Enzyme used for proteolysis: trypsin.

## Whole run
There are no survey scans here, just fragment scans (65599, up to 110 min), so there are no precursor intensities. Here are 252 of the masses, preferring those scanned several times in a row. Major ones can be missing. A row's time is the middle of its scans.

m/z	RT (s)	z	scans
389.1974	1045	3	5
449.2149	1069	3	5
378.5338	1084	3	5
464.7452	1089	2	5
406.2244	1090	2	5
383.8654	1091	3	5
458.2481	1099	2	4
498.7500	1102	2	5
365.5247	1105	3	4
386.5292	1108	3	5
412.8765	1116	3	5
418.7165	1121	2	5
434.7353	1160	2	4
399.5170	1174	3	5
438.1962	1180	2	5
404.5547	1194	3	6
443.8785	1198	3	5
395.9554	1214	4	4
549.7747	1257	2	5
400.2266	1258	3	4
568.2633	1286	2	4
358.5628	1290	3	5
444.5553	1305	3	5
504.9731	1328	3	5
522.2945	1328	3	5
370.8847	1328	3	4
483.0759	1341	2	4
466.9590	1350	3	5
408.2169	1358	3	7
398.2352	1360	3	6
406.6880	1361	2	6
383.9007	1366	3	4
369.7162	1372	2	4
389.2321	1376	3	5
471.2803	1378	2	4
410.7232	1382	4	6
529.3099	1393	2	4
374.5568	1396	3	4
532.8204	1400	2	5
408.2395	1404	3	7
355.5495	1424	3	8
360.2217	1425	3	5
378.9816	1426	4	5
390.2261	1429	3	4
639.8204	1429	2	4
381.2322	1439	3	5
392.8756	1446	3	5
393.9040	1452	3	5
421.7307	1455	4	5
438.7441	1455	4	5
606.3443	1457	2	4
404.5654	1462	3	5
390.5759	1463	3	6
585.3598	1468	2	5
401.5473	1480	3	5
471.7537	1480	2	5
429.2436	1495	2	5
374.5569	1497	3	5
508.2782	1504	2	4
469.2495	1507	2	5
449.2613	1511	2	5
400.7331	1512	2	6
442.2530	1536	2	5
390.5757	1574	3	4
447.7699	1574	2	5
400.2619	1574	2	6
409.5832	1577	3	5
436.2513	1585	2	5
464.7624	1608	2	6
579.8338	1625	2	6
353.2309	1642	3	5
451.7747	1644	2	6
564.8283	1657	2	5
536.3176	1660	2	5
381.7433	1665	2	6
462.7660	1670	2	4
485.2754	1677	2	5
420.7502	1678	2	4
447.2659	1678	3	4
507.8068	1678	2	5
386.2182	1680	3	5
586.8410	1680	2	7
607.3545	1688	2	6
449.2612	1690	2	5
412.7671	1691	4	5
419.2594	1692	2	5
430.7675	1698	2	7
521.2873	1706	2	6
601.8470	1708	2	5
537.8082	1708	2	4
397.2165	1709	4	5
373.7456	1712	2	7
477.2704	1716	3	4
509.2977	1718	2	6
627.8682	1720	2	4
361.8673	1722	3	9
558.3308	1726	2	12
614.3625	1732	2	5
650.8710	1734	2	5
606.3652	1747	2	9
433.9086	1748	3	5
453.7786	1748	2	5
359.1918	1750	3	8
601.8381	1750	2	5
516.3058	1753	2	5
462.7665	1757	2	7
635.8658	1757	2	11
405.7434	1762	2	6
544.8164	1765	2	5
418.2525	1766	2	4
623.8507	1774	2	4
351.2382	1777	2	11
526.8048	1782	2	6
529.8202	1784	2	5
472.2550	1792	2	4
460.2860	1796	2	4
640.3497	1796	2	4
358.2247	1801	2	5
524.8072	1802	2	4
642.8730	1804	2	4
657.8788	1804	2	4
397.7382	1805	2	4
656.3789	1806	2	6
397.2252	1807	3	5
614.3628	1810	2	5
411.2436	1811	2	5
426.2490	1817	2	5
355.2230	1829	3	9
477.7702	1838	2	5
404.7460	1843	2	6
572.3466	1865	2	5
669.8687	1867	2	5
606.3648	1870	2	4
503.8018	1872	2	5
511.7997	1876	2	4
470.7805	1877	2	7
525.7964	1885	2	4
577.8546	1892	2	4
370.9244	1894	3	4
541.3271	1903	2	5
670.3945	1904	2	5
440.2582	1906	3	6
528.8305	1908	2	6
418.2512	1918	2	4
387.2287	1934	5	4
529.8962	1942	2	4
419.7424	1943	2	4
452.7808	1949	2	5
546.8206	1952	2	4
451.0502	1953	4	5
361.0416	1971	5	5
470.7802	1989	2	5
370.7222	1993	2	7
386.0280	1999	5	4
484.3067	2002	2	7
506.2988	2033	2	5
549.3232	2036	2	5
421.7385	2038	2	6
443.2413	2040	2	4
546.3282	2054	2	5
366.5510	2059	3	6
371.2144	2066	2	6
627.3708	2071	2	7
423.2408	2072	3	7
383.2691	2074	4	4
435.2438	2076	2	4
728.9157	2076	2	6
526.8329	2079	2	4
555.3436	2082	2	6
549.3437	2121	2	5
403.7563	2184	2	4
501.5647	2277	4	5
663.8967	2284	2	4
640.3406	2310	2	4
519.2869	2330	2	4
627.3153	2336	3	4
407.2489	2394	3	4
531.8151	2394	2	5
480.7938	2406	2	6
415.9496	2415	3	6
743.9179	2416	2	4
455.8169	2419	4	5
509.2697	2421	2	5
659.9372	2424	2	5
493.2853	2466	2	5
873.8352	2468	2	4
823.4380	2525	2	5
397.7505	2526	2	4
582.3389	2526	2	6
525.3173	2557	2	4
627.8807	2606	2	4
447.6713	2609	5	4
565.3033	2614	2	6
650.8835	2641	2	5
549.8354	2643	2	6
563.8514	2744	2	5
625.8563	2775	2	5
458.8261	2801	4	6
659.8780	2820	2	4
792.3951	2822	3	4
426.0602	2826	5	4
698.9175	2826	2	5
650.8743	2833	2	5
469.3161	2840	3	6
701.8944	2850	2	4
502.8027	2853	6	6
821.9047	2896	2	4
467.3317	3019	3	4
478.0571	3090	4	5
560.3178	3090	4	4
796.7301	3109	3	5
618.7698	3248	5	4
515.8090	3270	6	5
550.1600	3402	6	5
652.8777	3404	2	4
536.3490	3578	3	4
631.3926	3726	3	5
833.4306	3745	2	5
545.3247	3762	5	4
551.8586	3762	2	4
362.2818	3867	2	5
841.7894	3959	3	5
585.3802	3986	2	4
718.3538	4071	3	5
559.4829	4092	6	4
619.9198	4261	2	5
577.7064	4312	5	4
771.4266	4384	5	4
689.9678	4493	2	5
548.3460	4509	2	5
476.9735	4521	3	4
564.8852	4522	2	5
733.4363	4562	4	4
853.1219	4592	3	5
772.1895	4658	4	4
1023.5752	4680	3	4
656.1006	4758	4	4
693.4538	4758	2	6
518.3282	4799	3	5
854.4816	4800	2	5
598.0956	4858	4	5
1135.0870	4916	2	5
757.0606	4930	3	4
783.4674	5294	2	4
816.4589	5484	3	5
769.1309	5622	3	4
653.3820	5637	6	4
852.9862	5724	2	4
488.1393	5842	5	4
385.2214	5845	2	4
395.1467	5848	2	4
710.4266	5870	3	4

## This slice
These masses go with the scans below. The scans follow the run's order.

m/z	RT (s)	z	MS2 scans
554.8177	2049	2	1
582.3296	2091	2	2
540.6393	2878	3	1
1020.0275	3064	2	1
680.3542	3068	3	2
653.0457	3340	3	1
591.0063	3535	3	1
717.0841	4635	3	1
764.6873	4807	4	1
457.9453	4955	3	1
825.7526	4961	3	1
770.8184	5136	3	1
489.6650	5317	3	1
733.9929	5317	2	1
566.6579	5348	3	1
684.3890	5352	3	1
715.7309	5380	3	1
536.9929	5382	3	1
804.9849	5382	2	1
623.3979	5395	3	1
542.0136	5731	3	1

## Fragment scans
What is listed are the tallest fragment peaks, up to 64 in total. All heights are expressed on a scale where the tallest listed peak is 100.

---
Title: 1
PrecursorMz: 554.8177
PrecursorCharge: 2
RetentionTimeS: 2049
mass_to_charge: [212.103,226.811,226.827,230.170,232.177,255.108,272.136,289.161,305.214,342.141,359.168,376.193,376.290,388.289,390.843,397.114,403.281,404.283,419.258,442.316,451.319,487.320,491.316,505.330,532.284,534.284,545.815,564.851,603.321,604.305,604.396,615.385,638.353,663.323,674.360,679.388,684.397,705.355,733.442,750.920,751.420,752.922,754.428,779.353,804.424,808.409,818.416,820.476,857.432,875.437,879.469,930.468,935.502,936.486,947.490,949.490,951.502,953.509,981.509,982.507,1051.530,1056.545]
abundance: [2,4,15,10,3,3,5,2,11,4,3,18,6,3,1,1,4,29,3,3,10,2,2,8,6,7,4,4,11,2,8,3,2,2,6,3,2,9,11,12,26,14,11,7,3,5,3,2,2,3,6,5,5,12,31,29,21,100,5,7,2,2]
Assignment: [TMTpro]-VTVESNR
Certainty: good
Close rivals: nothing close
Peak assignments:
272.136  y2-NH3
289.161  y2
305.214  cleaved tag
359.168  y3-NH3
376.193  y3
376.290  a1
404.283  b1
487.320  b2-H2O
505.330  b2
545.815  precursor-H2O²⁺
604.305  y5
604.396  b3
705.355  y6
733.442  b4
820.476  b5

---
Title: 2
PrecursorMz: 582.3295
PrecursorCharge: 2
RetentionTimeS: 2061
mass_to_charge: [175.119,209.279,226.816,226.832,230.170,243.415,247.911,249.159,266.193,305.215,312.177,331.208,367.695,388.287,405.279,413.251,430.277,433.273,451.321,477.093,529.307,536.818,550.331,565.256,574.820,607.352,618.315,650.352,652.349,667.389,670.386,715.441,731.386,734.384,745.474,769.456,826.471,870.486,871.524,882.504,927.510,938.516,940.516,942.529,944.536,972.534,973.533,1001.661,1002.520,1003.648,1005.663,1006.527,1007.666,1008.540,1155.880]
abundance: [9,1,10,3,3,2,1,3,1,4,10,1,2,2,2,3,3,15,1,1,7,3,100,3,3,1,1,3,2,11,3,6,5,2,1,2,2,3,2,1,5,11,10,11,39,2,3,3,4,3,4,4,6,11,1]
Assignment: [TMTpro]-QPGM[Oxidation]VGVR
Certainty: good
Close rivals: nothing close
Peak assignments:
175.119  y1
305.215  cleaved tag
331.208  y3
405.279  a1
413.251  y4-NH3
430.277  y4
433.273  b1
550.331  precursor-CH4SO²⁺
667.389  y7-CH4SO
670.386  b4-CH4SO
731.386  y7
734.384  b4
769.456  b5-CH4SO
826.471  b6-CH4SO

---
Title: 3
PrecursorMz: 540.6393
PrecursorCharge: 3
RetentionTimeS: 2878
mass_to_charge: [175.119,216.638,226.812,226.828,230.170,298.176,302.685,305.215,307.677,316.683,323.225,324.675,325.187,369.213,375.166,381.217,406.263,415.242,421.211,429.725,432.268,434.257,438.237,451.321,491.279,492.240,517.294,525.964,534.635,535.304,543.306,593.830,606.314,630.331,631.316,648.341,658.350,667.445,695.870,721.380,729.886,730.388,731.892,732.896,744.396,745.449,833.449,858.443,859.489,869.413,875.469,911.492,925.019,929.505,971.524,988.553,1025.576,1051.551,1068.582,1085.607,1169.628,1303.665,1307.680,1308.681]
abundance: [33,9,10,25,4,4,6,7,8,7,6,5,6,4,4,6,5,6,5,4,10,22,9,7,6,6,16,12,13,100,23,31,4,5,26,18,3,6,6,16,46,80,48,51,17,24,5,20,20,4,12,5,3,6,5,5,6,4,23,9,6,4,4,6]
Assignment: [TMTpro]-ETPLNLSETRR
Certainty: firm
Close rivals: nothing close
Peak assignments:
175.119  y1
216.638  y3²⁺
305.215  cleaved tag
324.675  y5²⁺
325.187  int(PLN)
381.217  y6²⁺
406.263  a1
415.242  y3-NH3
429.725  y7-NH3²⁺
432.268  y3
434.257  b1
438.237  y7²⁺
517.294  b2-H2O
534.635  precursor-H2O³⁺
535.304  b2
543.306  y9²⁺
593.830  y10²⁺
630.331  y5-H2O
631.316  y5-NH3
648.341  y5
744.396  y6-NH3
745.449  b4
858.443  y7-NH3
859.489  b5
875.469  y7
971.524  y8-NH3
988.553  y8
1068.582  y9-NH3
1085.607  y9
1169.628  y10-NH3

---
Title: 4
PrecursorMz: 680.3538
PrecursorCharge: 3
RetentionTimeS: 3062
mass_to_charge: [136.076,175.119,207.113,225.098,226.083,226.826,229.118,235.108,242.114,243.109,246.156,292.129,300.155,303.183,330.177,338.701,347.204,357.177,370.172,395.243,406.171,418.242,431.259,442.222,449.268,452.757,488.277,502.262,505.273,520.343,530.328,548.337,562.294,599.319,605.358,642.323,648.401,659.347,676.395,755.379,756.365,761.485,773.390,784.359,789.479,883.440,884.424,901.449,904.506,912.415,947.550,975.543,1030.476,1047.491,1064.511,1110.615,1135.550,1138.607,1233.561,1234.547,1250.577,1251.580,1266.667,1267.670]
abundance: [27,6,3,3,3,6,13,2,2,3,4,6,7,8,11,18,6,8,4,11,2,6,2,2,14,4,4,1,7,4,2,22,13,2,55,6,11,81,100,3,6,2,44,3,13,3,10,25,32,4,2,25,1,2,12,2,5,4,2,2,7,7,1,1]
Assignment: [TMTpro]-GSVGAIDAYQNPGSATAR
Certainty: firm
Close rivals: nothing close
Peak assignments:
136.076  imm. Y
175.119  y1
207.113  int(AY-CO)
229.118  int(ID)
235.108  int(AY)
242.114  int(PGS)
243.109  int(QN)
246.156  y2
292.129  int(YQ)
300.155  int(AID)
330.177  y7²⁺
347.204  y3
357.177  int(GAID)
406.171  int(YQN)
418.242  y4
431.259  b2-H2O
442.222  y9-H2O²⁺
449.268  b2
505.273  y5
520.343  a3
530.328  b3-H2O
548.337  b3
562.294  y6
605.358  b4
642.323  y7-NH3
648.401  a5
659.347  y7
676.395  b5
755.379  y8-H2O
756.365  y8-NH3
761.485  a6
773.390  y8
789.479  b6
883.440  y9-H2O
884.424  y9-NH3
901.449  y9
904.506  b7
947.550  a8
975.543  b8
1047.491  y10-NH3
1064.511  y10
1110.615  a9
1135.550  y11
1138.607  b9
1233.561  y12-NH3
1250.577  y12
1251.580  y12 13C
1266.667  b10
1267.670  b10 13C

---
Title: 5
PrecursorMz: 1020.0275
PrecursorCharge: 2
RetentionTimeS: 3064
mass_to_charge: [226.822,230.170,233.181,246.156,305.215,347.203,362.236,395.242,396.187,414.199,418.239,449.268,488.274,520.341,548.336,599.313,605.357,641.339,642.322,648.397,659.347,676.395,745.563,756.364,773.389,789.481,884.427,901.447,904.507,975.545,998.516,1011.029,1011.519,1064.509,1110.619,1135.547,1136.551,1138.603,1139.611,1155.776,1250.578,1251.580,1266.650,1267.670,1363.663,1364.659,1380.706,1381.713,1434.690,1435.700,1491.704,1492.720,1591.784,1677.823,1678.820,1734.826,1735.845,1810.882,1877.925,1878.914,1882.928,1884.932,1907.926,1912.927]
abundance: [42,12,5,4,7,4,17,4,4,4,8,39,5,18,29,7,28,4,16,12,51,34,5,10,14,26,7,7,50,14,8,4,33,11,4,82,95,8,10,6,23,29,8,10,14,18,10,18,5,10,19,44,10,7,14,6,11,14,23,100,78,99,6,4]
The same neutral mass as scan 4, at another charge and at about the same time. Shared peaks include that scan's y3, y4, y7, y8, y9, y10, y11 and y12.
Assignment: [TMTpro]-GSVGAIDAYQNPGSATAR
Certainty: firm
Close rivals: nothing close
Peak assignments:
246.156  y2
305.215  cleaved tag
347.203  y3
362.236  b1
414.199  int(PGSAT)
418.239  y4
449.268  b2
520.341  a3
548.336  b3
605.357  b4
641.339  y7-H2O
642.322  y7-NH3
648.397  a5
659.347  y7
676.395  b5
756.364  y8-NH3
773.389  y8
789.481  b6
884.427  y9-NH3
901.447  y9
904.507  b7
975.545  b8
1011.029  precursor-H2O²⁺
1011.519  precursor-NH3²⁺
1064.509  y10
1135.547  y11
1136.551  y11 13C
1138.603  b9
1139.611  b9 13C
1250.578  y12
1251.580  y12 13C
1266.650  b10
1363.663  y13
1364.659  y13 13C
1380.706  b11
1434.690  y14
1491.704  y15
1677.823  y17

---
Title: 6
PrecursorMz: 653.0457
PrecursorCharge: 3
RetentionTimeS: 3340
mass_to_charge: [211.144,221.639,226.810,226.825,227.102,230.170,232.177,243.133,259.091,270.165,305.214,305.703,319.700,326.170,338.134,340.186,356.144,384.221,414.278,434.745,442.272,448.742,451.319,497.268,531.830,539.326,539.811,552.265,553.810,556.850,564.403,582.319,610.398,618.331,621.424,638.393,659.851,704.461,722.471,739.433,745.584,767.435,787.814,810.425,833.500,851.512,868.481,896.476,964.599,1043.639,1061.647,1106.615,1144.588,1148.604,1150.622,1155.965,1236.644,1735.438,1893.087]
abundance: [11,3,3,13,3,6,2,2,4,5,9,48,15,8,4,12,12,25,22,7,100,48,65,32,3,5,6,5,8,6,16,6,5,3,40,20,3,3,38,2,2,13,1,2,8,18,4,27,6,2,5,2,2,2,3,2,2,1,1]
Assignment: [TMTpro]-HPVEEPLQ[Deamidated]TGIK[TMTpro]
Certainty: firm
Close rivals: nothing close
Peak assignments:
211.144  int(PL)
221.639  b1²⁺
227.102  int(EP)
243.133  int(LQ[Deamidated])
259.091  int(EE)
270.165  b2²⁺
305.214  cleaved tag
319.700  b3²⁺
326.170  int(PVE)
338.134  int(EEP-H2O)
340.186  int(EPL)
356.144  int(EEP)
384.221  b4²⁺
414.278  a1
442.272  b1
448.742  b5²⁺
451.319  y1
497.268  b6²⁺
539.326  b2
552.265  int(PVEEP)
553.810  b7²⁺
564.403  y2
610.398  a3
618.331  b8²⁺
621.424  y3
638.393  b3
659.851  b9-H2O²⁺
704.461  y4-H2O
722.471  y4
767.435  b4
833.500  y5-H2O
851.512  y5
868.481  a5
896.476  b5
964.599  y6
1043.639  y7-H2O
1061.647  y7
1106.615  b7

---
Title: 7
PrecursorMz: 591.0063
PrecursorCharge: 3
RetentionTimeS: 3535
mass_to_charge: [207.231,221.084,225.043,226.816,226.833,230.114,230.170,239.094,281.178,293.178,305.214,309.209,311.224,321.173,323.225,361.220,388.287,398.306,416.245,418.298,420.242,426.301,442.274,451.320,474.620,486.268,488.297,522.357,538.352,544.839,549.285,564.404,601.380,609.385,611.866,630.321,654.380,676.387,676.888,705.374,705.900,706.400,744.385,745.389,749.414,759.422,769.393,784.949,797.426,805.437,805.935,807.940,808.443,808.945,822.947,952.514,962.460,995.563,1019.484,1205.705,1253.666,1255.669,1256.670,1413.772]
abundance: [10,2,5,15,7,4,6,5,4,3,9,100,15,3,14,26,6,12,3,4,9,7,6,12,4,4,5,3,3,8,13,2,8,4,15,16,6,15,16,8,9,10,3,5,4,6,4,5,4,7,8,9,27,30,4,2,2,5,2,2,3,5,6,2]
Assignment: [TMTpro]-DEPILLRPGDSVR
Certainty: firm
Close rivals: nothing close
Peak assignments:
230.114  y4-NH3²⁺
305.214  cleaved tag
361.220  y3
420.242  b1
549.285  b2
611.866  y11²⁺
630.321  y6
676.387  y12²⁺
676.888  y12²⁺ 13C
705.900  b10²⁺
706.400  b10²⁺ 13C
749.414  b11²⁺
759.422  b4
769.393  y7-NH3
995.563  y9-NH3
1205.705  y11-NH3

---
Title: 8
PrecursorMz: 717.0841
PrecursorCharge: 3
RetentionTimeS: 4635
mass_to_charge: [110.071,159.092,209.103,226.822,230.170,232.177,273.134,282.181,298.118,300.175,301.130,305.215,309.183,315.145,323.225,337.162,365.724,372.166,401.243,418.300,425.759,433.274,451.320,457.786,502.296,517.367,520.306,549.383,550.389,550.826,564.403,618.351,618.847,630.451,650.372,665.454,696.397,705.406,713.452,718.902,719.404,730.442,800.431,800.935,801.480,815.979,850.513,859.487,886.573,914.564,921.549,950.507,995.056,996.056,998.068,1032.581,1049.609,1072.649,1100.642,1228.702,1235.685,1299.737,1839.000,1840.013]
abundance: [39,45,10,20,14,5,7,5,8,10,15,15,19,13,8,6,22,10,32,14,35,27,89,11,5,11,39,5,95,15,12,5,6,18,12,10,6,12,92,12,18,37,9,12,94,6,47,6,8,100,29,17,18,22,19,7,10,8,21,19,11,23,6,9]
Assignment: [TMTpro]-QSPLALWQAHYVK[TMTpro]
Certainty: firm
Close rivals: nothing close
Peak assignments:
110.071  imm. H
159.092  imm. W
209.103  int(AH)
273.134  int(HY-CO)
282.181  int(PLA)
301.130  int(HY)
305.215  cleaved tag
315.145  int(WQ)
337.162  int(QAH)
372.166  int(AHY)
425.759  y4²⁺
433.274  b1
451.320  y1
502.296  b2-H2O
520.306  b2
550.389  y2
618.351  y7²⁺
713.452  y3
718.902  b10²⁺
719.404  b10²⁺ 13C
730.442  b4
800.431  b11²⁺
800.935  b11²⁺ 13C
801.480  b5
850.513  y4
886.573  a6
914.564  b6
921.549  y5
1032.581  y6-NH3
1049.609  y6
1072.649  a7
1100.642  b7
1228.702  b8
1235.685  y7
1299.737  b9

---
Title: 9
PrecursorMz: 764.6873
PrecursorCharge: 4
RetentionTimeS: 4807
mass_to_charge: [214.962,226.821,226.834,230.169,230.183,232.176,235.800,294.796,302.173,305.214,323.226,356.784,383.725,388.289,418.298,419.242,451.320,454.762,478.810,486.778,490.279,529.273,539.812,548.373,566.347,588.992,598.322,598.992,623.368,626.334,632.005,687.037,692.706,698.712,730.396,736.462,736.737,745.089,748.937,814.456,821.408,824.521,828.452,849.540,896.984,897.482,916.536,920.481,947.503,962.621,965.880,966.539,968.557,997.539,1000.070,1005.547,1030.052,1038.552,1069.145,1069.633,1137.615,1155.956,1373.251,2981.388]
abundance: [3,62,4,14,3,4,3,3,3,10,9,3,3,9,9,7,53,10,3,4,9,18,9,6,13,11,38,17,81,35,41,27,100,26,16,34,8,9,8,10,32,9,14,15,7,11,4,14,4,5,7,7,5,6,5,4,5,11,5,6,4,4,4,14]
Assignment: [TMTpro]-WGASDVHFVRPVHTVTLLLGDK[TMTpro]
Certainty: firm
Close rivals: nothing close
Peak assignments:
302.173  int(TVT)
305.214  cleaved tag
451.320  y1
529.273  b7²⁺
566.347  y2
598.322  b13³⁺
623.368  y3
632.005  b14³⁺
698.712  b16³⁺
730.396  b10²⁺
821.408  b5
828.452  b12²⁺
849.540  y5
896.984  b13²⁺
897.482  b13²⁺ 13C
920.481  b6
947.503  b14²⁺
962.621  y6
1038.552  b16-H2O²⁺

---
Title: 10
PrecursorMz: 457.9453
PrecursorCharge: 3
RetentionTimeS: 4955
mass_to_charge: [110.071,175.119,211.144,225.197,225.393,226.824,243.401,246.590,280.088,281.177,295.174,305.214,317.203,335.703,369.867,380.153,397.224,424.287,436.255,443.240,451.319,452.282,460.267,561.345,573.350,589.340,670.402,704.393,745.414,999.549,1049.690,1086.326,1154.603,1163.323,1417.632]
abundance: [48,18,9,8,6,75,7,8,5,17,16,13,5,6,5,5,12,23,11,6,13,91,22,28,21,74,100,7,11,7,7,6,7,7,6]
Assignment: [TMTpro]-FHIPLWVR
Certainty: firm
Close rivals: nothing close
Peak assignments:
110.071  imm. H
175.119  y1
211.144  int(IP)
295.174  b2²⁺
305.214  cleaved tag
335.703  y5²⁺
397.224  int(PLW)
424.287  a1
443.240  y3-NH3
452.282  b1
460.267  y3
561.345  a2
573.350  y4
589.340  b2
670.402  y5

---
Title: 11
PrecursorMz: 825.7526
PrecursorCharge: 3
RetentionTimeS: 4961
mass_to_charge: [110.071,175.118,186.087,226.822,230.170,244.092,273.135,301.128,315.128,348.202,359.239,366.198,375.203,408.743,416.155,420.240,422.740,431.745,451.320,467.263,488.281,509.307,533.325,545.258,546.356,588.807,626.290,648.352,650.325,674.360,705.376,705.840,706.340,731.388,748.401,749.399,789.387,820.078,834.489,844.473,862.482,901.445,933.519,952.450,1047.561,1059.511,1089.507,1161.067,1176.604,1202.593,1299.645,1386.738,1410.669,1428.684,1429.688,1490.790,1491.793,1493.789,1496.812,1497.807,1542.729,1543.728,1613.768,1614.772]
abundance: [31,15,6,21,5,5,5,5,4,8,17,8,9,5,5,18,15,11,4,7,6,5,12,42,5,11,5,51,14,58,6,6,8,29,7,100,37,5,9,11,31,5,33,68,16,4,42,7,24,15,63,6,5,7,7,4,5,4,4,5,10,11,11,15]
Assignment: [TMTpro]-DLDTIANEPLHYDWEALR
Certainty: firm
Close rivals: nothing close
Peak assignments:
110.071  imm. H
175.118  y1
186.087  int(AN)
244.092  int(NE)
273.135  int(HY-CO)
301.128  int(HY)
315.128  int(ANE)
348.202  int(PLH)
359.239  y3
416.155  int(HYD)
420.240  b1
488.281  y4
533.325  b2
545.258  y8²⁺
626.290  int(PLHYD)
648.352  b3
650.325  y10²⁺
674.360  y5
705.840  y11-H2O²⁺
706.340  y11-NH3²⁺
731.388  b4-H2O
749.399  b4
789.387  y6
820.078  precursor-NH3³⁺
834.489  a5
844.473  b5-H2O
862.482  b5
901.445  b13²⁺
933.519  b6
952.450  y7
1047.561  b7
1089.507  y8
1176.604  b8
1202.593  y9
1299.645  y10
1386.738  b10
1410.669  y11-H2O
1428.684  y11
1429.688  y11 13C
1542.729  y12
1543.728  y12 13C
1613.768  y13
1614.772  y13 13C

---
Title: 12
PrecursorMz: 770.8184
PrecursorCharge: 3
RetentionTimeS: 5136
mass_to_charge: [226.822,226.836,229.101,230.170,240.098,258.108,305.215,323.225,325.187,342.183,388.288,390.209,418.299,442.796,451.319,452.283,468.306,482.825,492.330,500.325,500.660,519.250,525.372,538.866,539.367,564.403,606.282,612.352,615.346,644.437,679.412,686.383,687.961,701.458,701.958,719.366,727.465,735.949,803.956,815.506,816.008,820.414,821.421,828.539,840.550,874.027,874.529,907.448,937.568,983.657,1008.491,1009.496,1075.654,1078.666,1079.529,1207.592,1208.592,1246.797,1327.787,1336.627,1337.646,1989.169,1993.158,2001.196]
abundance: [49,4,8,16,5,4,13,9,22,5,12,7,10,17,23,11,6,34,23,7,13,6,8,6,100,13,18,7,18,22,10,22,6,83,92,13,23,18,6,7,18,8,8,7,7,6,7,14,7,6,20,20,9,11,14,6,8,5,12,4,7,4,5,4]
Assignment: [TMTpro]-FK[TMTpro]VPYGGLIYIK[TMTpro]
Certainty: firm
Close rivals: nothing close
Peak assignments:
305.215  cleaved tag
442.796  b2²⁺
451.319  y1
452.283  b1
492.330  b3²⁺
564.403  y2
679.412  b7²⁺
727.465  y3
735.949  b8²⁺
840.550  y4
874.027  b10²⁺
874.529  b10²⁺ 13C
983.657  b3
1327.787  y9

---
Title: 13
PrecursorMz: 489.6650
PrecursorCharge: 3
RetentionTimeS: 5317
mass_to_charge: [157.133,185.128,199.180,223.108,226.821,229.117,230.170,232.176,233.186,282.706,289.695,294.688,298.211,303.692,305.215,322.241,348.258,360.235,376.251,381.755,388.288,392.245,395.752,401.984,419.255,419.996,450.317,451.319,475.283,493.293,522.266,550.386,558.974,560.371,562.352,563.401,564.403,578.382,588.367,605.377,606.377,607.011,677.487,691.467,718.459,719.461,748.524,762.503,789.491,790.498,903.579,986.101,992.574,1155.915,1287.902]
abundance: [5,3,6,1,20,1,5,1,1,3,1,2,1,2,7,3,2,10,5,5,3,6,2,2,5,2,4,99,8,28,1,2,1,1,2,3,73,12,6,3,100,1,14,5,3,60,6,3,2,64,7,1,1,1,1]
Assignment: [TMTpro]-STLLALLK[TMTpro]
Certainty: firm
Close rivals: nothing close
Peak assignments:
157.133  int(LA-CO)
185.128  int(LA)
282.706  y2²⁺
298.211  int(LLA)
305.215  cleaved tag
392.245  b1
451.319  y1
475.283  b2-H2O
493.293  b2
564.403  y2
578.382  a3
588.367  b3-H2O
606.377  b3
677.487  y3
691.467  a4
719.461  b4
748.524  y4
762.503  a5
790.498  b5
903.579  b6

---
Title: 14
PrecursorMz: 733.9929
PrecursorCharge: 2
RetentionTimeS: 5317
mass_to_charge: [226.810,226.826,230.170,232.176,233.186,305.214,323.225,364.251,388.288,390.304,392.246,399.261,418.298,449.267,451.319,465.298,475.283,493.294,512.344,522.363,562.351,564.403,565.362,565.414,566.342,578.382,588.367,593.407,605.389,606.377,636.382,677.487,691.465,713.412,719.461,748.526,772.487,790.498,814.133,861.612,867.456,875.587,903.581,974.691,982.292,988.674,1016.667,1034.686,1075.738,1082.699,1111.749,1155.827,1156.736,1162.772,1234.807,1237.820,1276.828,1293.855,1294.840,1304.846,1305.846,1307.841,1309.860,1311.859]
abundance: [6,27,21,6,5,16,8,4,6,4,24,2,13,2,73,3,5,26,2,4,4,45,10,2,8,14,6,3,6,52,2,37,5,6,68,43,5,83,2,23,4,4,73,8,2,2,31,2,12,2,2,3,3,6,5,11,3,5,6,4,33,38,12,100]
The same neutral mass as scan 13, in a different charge state and at about the same time. The peaks in common include scan 13's b3, b4, b5, b6, y1, y2, y3 and y4.
Assignment: [TMTpro]-STLLALLK[TMTpro]
Certainty: firm
Close rivals: nothing close
Peak assignments:
305.214  cleaved tag
364.251  a1
392.246  b1
399.261  int(TLLA)
451.319  y1
465.298  a2
475.283  b2-H2O
493.294  b2
564.403  y2
578.382  a3
588.367  b3-H2O
606.377  b3
677.487  y3
691.465  a4
719.461  b4
748.526  y4
772.487  b5-H2O
790.498  b5
861.612  y5
875.587  a6
903.581  b6
974.691  y6
988.674  a7
1016.667  b7
1075.738  y7

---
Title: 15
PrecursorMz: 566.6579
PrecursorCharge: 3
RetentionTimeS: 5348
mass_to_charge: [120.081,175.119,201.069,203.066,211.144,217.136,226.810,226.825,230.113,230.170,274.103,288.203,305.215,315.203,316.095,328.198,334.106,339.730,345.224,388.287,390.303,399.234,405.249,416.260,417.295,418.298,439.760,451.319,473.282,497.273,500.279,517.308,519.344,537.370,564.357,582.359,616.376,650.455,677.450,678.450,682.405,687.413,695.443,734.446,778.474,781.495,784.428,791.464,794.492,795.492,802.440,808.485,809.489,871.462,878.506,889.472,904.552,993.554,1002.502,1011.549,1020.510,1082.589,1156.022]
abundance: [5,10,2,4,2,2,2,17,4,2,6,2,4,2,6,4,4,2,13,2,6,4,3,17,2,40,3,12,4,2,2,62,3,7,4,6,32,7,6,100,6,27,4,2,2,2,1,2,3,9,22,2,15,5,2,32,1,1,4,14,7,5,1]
Assignment: [TMTpro]-LFLMSDAVTAGLR
Certainty: firm
Close rivals: nothing close
Peak assignments:
120.081  imm. F
175.119  y1
203.066  int(SD)
230.113  int(TAG)
274.103  int(SDA)
288.203  y2
305.215  cleaved tag
316.095  int(MSD-H2O)
328.198  y3-NH3
334.106  int(MSD)
345.224  y3
390.303  a1
399.234  y4-NH3
416.260  y4
418.298  b1
500.279  y5-NH3
517.308  y5
537.370  a2
616.376  y6
650.455  a3
678.450  b3
687.413  y7
781.495  a4
784.428  y8-H2O
802.440  y8
809.489  b4
871.462  y9-H2O
878.506  b5-H2O
889.472  y9
1002.502  y10-H2O
1011.549  b6
1020.510  y10
1082.589  b7

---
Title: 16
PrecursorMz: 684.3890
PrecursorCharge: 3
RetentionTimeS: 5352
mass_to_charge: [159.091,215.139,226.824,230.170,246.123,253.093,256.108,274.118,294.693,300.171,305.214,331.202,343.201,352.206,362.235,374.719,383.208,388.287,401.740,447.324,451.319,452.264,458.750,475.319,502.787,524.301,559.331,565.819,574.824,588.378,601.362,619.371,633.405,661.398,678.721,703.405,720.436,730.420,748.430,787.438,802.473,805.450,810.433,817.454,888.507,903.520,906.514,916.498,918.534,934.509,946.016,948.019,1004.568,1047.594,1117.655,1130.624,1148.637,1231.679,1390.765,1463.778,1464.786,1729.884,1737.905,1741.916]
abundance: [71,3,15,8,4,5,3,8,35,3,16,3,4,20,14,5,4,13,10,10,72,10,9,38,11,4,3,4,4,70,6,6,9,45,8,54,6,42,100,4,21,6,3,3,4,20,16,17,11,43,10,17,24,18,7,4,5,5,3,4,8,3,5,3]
Assignment: [TMTpro]-GIWSWLTTVDHK[TMTpro]
Certainty: fair
Close rivals: [TMTpro]-GLWSWLTTVDHK[TMTpro] - speculative
Mass alone cannot separate the I and L versions.
Peak assignments (best match):
159.091  imm. W
215.139  int(LT)
246.123  int(WS-CO)
253.093  int(DH)
256.108  int(WS-H2O)
274.118  int(WS)
294.693  y2²⁺
300.171  int(IW)
305.214  cleaved tag
343.201  y3-H2O²⁺
352.206  y3²⁺
362.235  b1
401.740  y4²⁺
447.324  a2
451.319  y1
452.264  y5²⁺
475.319  b2
502.787  y6²⁺
559.331  y7²⁺
588.378  y2
633.405  a3
661.398  b3
678.721  precursor-NH3³⁺
703.405  y3
720.436  a4
730.420  b4-H2O
748.430  b4
802.473  y4
903.520  y5
906.514  a5
916.498  b5-H2O
934.509  b5
1004.568  y6
1047.594  b6
1117.655  y7
1130.624  b7-H2O
1148.637  b7
1231.679  b8-H2O
1390.765  y9
1463.778  b10

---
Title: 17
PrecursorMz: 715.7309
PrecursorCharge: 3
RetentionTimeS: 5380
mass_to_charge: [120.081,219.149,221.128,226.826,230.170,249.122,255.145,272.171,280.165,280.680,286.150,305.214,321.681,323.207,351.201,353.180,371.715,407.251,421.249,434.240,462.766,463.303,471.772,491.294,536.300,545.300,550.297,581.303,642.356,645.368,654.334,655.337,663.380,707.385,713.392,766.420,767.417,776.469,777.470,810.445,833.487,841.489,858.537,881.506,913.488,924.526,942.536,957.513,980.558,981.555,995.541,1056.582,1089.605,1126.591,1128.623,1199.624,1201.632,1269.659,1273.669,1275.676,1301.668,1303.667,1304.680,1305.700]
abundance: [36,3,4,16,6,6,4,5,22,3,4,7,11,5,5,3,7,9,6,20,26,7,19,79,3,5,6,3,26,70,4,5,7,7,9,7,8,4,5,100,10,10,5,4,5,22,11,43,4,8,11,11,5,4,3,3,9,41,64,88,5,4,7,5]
Assignment: [TMTpro]-WPGPVTFVFPAPATTPR
Certainty: firm
Close rivals: nothing close
Peak assignments:
120.081  imm. F
221.128  int(TF-CO)
249.122  int(TF)
255.145  y2-NH3
272.171  y2
305.214  cleaved tag
321.681  y6²⁺
351.201  int(PGPV)
463.303  a1
491.294  b1
545.300  y5
642.356  y6
645.368  b3
713.392  y7
810.445  y8
841.489  b5
924.526  b6-H2O
942.536  b6
957.513  y9
1056.582  y10
1089.605  b7
Looks chimeric with: [TMTpro]-MNILGFFQR/2 at m/z 715.40, with b2 550.297, y5 654.334, b3 663.380, y6 767.417, b4 776.469, b5 833.487, b6 980.558

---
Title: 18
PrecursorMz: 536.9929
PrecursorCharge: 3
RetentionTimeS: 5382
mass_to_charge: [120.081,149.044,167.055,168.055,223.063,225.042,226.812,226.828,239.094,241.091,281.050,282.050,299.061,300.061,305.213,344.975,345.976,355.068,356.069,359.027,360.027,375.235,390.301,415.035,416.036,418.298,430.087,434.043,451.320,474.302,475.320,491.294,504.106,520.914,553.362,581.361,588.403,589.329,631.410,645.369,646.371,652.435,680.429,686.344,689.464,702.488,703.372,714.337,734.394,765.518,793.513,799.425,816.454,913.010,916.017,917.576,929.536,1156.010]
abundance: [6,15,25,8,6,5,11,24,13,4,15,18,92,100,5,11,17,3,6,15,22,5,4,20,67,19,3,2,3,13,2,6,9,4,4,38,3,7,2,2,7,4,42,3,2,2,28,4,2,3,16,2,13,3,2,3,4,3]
Assignment: [TMTpro]-LYVLINDVSLR
Certainty: firm
Close rivals: nothing close
Peak assignments:
305.213  cleaved tag
375.235  y3
390.301  a1
418.298  b1
474.302  y4
553.362  a2
581.361  b2
589.329  y5
652.435  a3
680.429  b3
686.344  y6-NH3
703.372  y6
765.518  a4
793.513  b4
799.425  y7-NH3
816.454  y7
929.536  y8

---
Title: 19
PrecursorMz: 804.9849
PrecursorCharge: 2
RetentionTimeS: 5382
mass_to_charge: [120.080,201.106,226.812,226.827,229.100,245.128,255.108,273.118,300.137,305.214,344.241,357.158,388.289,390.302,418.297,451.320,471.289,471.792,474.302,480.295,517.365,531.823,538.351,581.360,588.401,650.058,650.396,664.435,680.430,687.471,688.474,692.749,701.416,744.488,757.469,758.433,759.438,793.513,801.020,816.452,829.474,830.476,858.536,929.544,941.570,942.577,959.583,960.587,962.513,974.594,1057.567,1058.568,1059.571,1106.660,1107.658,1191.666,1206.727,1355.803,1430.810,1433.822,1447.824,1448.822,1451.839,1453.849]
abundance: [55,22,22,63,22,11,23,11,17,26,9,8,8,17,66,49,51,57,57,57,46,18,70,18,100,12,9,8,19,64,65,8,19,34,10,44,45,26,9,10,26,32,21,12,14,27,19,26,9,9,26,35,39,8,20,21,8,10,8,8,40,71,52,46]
Same neutral mass as scan 18, at another charge and at about the same time. The peaks in common include scan 18's b1, b2, b3, b4, y4, y7 and y8.
Assignment: [TMTpro]-LYVLINDVSLR
Certainty: good
Close rivals: nothing close
Peak assignments:
305.214  cleaved tag
390.302  a1
418.297  b1
474.302  y4
581.360  b2
680.430  b3
793.513  b4
816.452  y7
929.544  y8
1191.666  y10
Looks chimeric with: [TMTpro]-LVAVGNTFVFPMAGYSK[TMTpro]/3 at m/z 803.79, with y1 451.320, b2 517.365, y2 538.351, b3 588.401, b4 687.471, y3 701.416, b5 744.488, y4 758.433, y5 829.474, b6 858.536, b7 959.583, y7 1057.567

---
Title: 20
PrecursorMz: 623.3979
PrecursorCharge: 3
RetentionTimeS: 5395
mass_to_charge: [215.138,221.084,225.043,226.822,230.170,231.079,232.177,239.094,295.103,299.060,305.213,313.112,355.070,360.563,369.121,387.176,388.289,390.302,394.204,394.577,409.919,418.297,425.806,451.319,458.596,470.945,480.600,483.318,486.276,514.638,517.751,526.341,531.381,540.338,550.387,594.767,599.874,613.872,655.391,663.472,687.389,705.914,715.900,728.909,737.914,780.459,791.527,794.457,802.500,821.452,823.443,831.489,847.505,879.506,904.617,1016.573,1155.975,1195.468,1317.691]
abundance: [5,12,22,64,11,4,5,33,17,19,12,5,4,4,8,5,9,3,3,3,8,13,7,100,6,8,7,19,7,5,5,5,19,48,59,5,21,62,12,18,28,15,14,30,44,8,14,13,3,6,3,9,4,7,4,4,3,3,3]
Assignment: not identified

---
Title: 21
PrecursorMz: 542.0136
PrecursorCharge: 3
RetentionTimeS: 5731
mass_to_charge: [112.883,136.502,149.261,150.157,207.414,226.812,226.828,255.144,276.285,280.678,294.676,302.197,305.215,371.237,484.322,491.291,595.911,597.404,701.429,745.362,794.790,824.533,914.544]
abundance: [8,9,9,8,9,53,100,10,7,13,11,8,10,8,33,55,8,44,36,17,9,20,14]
Assignment: [TMTpro]-WPLVNLLIVPR
Certainty: firm
Close rivals: nothing close
Peak assignments:
255.144  y2-NH3
305.215  cleaved tag
371.237  y3
484.322  y4
491.291  b1
597.404  y5
701.429  b3
824.533  y7
914.544  b5

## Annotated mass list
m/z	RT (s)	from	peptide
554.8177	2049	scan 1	[TMTpro]-VTVESNR
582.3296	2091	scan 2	[TMTpro]-QPGM[Oxidation]VGVR
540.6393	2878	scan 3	[TMTpro]-ETPLNLSETRR
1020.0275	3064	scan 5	[TMTpro]-GSVGAIDAYQNPGSATAR
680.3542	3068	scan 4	[TMTpro]-GSVGAIDAYQNPGSATAR
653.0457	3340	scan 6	[TMTpro]-HPVEEPLQ[Deamidated]TGIK[TMTpro]
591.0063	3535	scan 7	[TMTpro]-DEPILLRPGDSVR
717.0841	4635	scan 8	[TMTpro]-QSPLALWQAHYVK[TMTpro]
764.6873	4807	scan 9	[TMTpro]-WGASDVHFVRPVHTVTLLLGDK[TMTpro]
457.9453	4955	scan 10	[TMTpro]-FHIPLWVR
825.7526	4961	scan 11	[TMTpro]-DLDTIANEPLHYDWEALR
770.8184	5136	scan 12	[TMTpro]-FK[TMTpro]VPYGGLIYIK[TMTpro]
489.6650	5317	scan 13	[TMTpro]-STLLALLK[TMTpro]
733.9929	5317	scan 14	[TMTpro]-STLLALLK[TMTpro]
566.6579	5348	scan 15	[TMTpro]-LFLMSDAVTAGLR
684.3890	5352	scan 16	[TMTpro]-GIWSWLTTVDHK[TMTpro] (I or L uncertain)
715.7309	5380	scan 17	[TMTpro]-WPGPVTFVFPAPATTPR
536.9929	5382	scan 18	[TMTpro]-LYVLINDVSLR
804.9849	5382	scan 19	[TMTpro]-LYVLINDVSLR
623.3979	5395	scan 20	not assigned
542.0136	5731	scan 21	[TMTpro]-WPLVNLLIVPR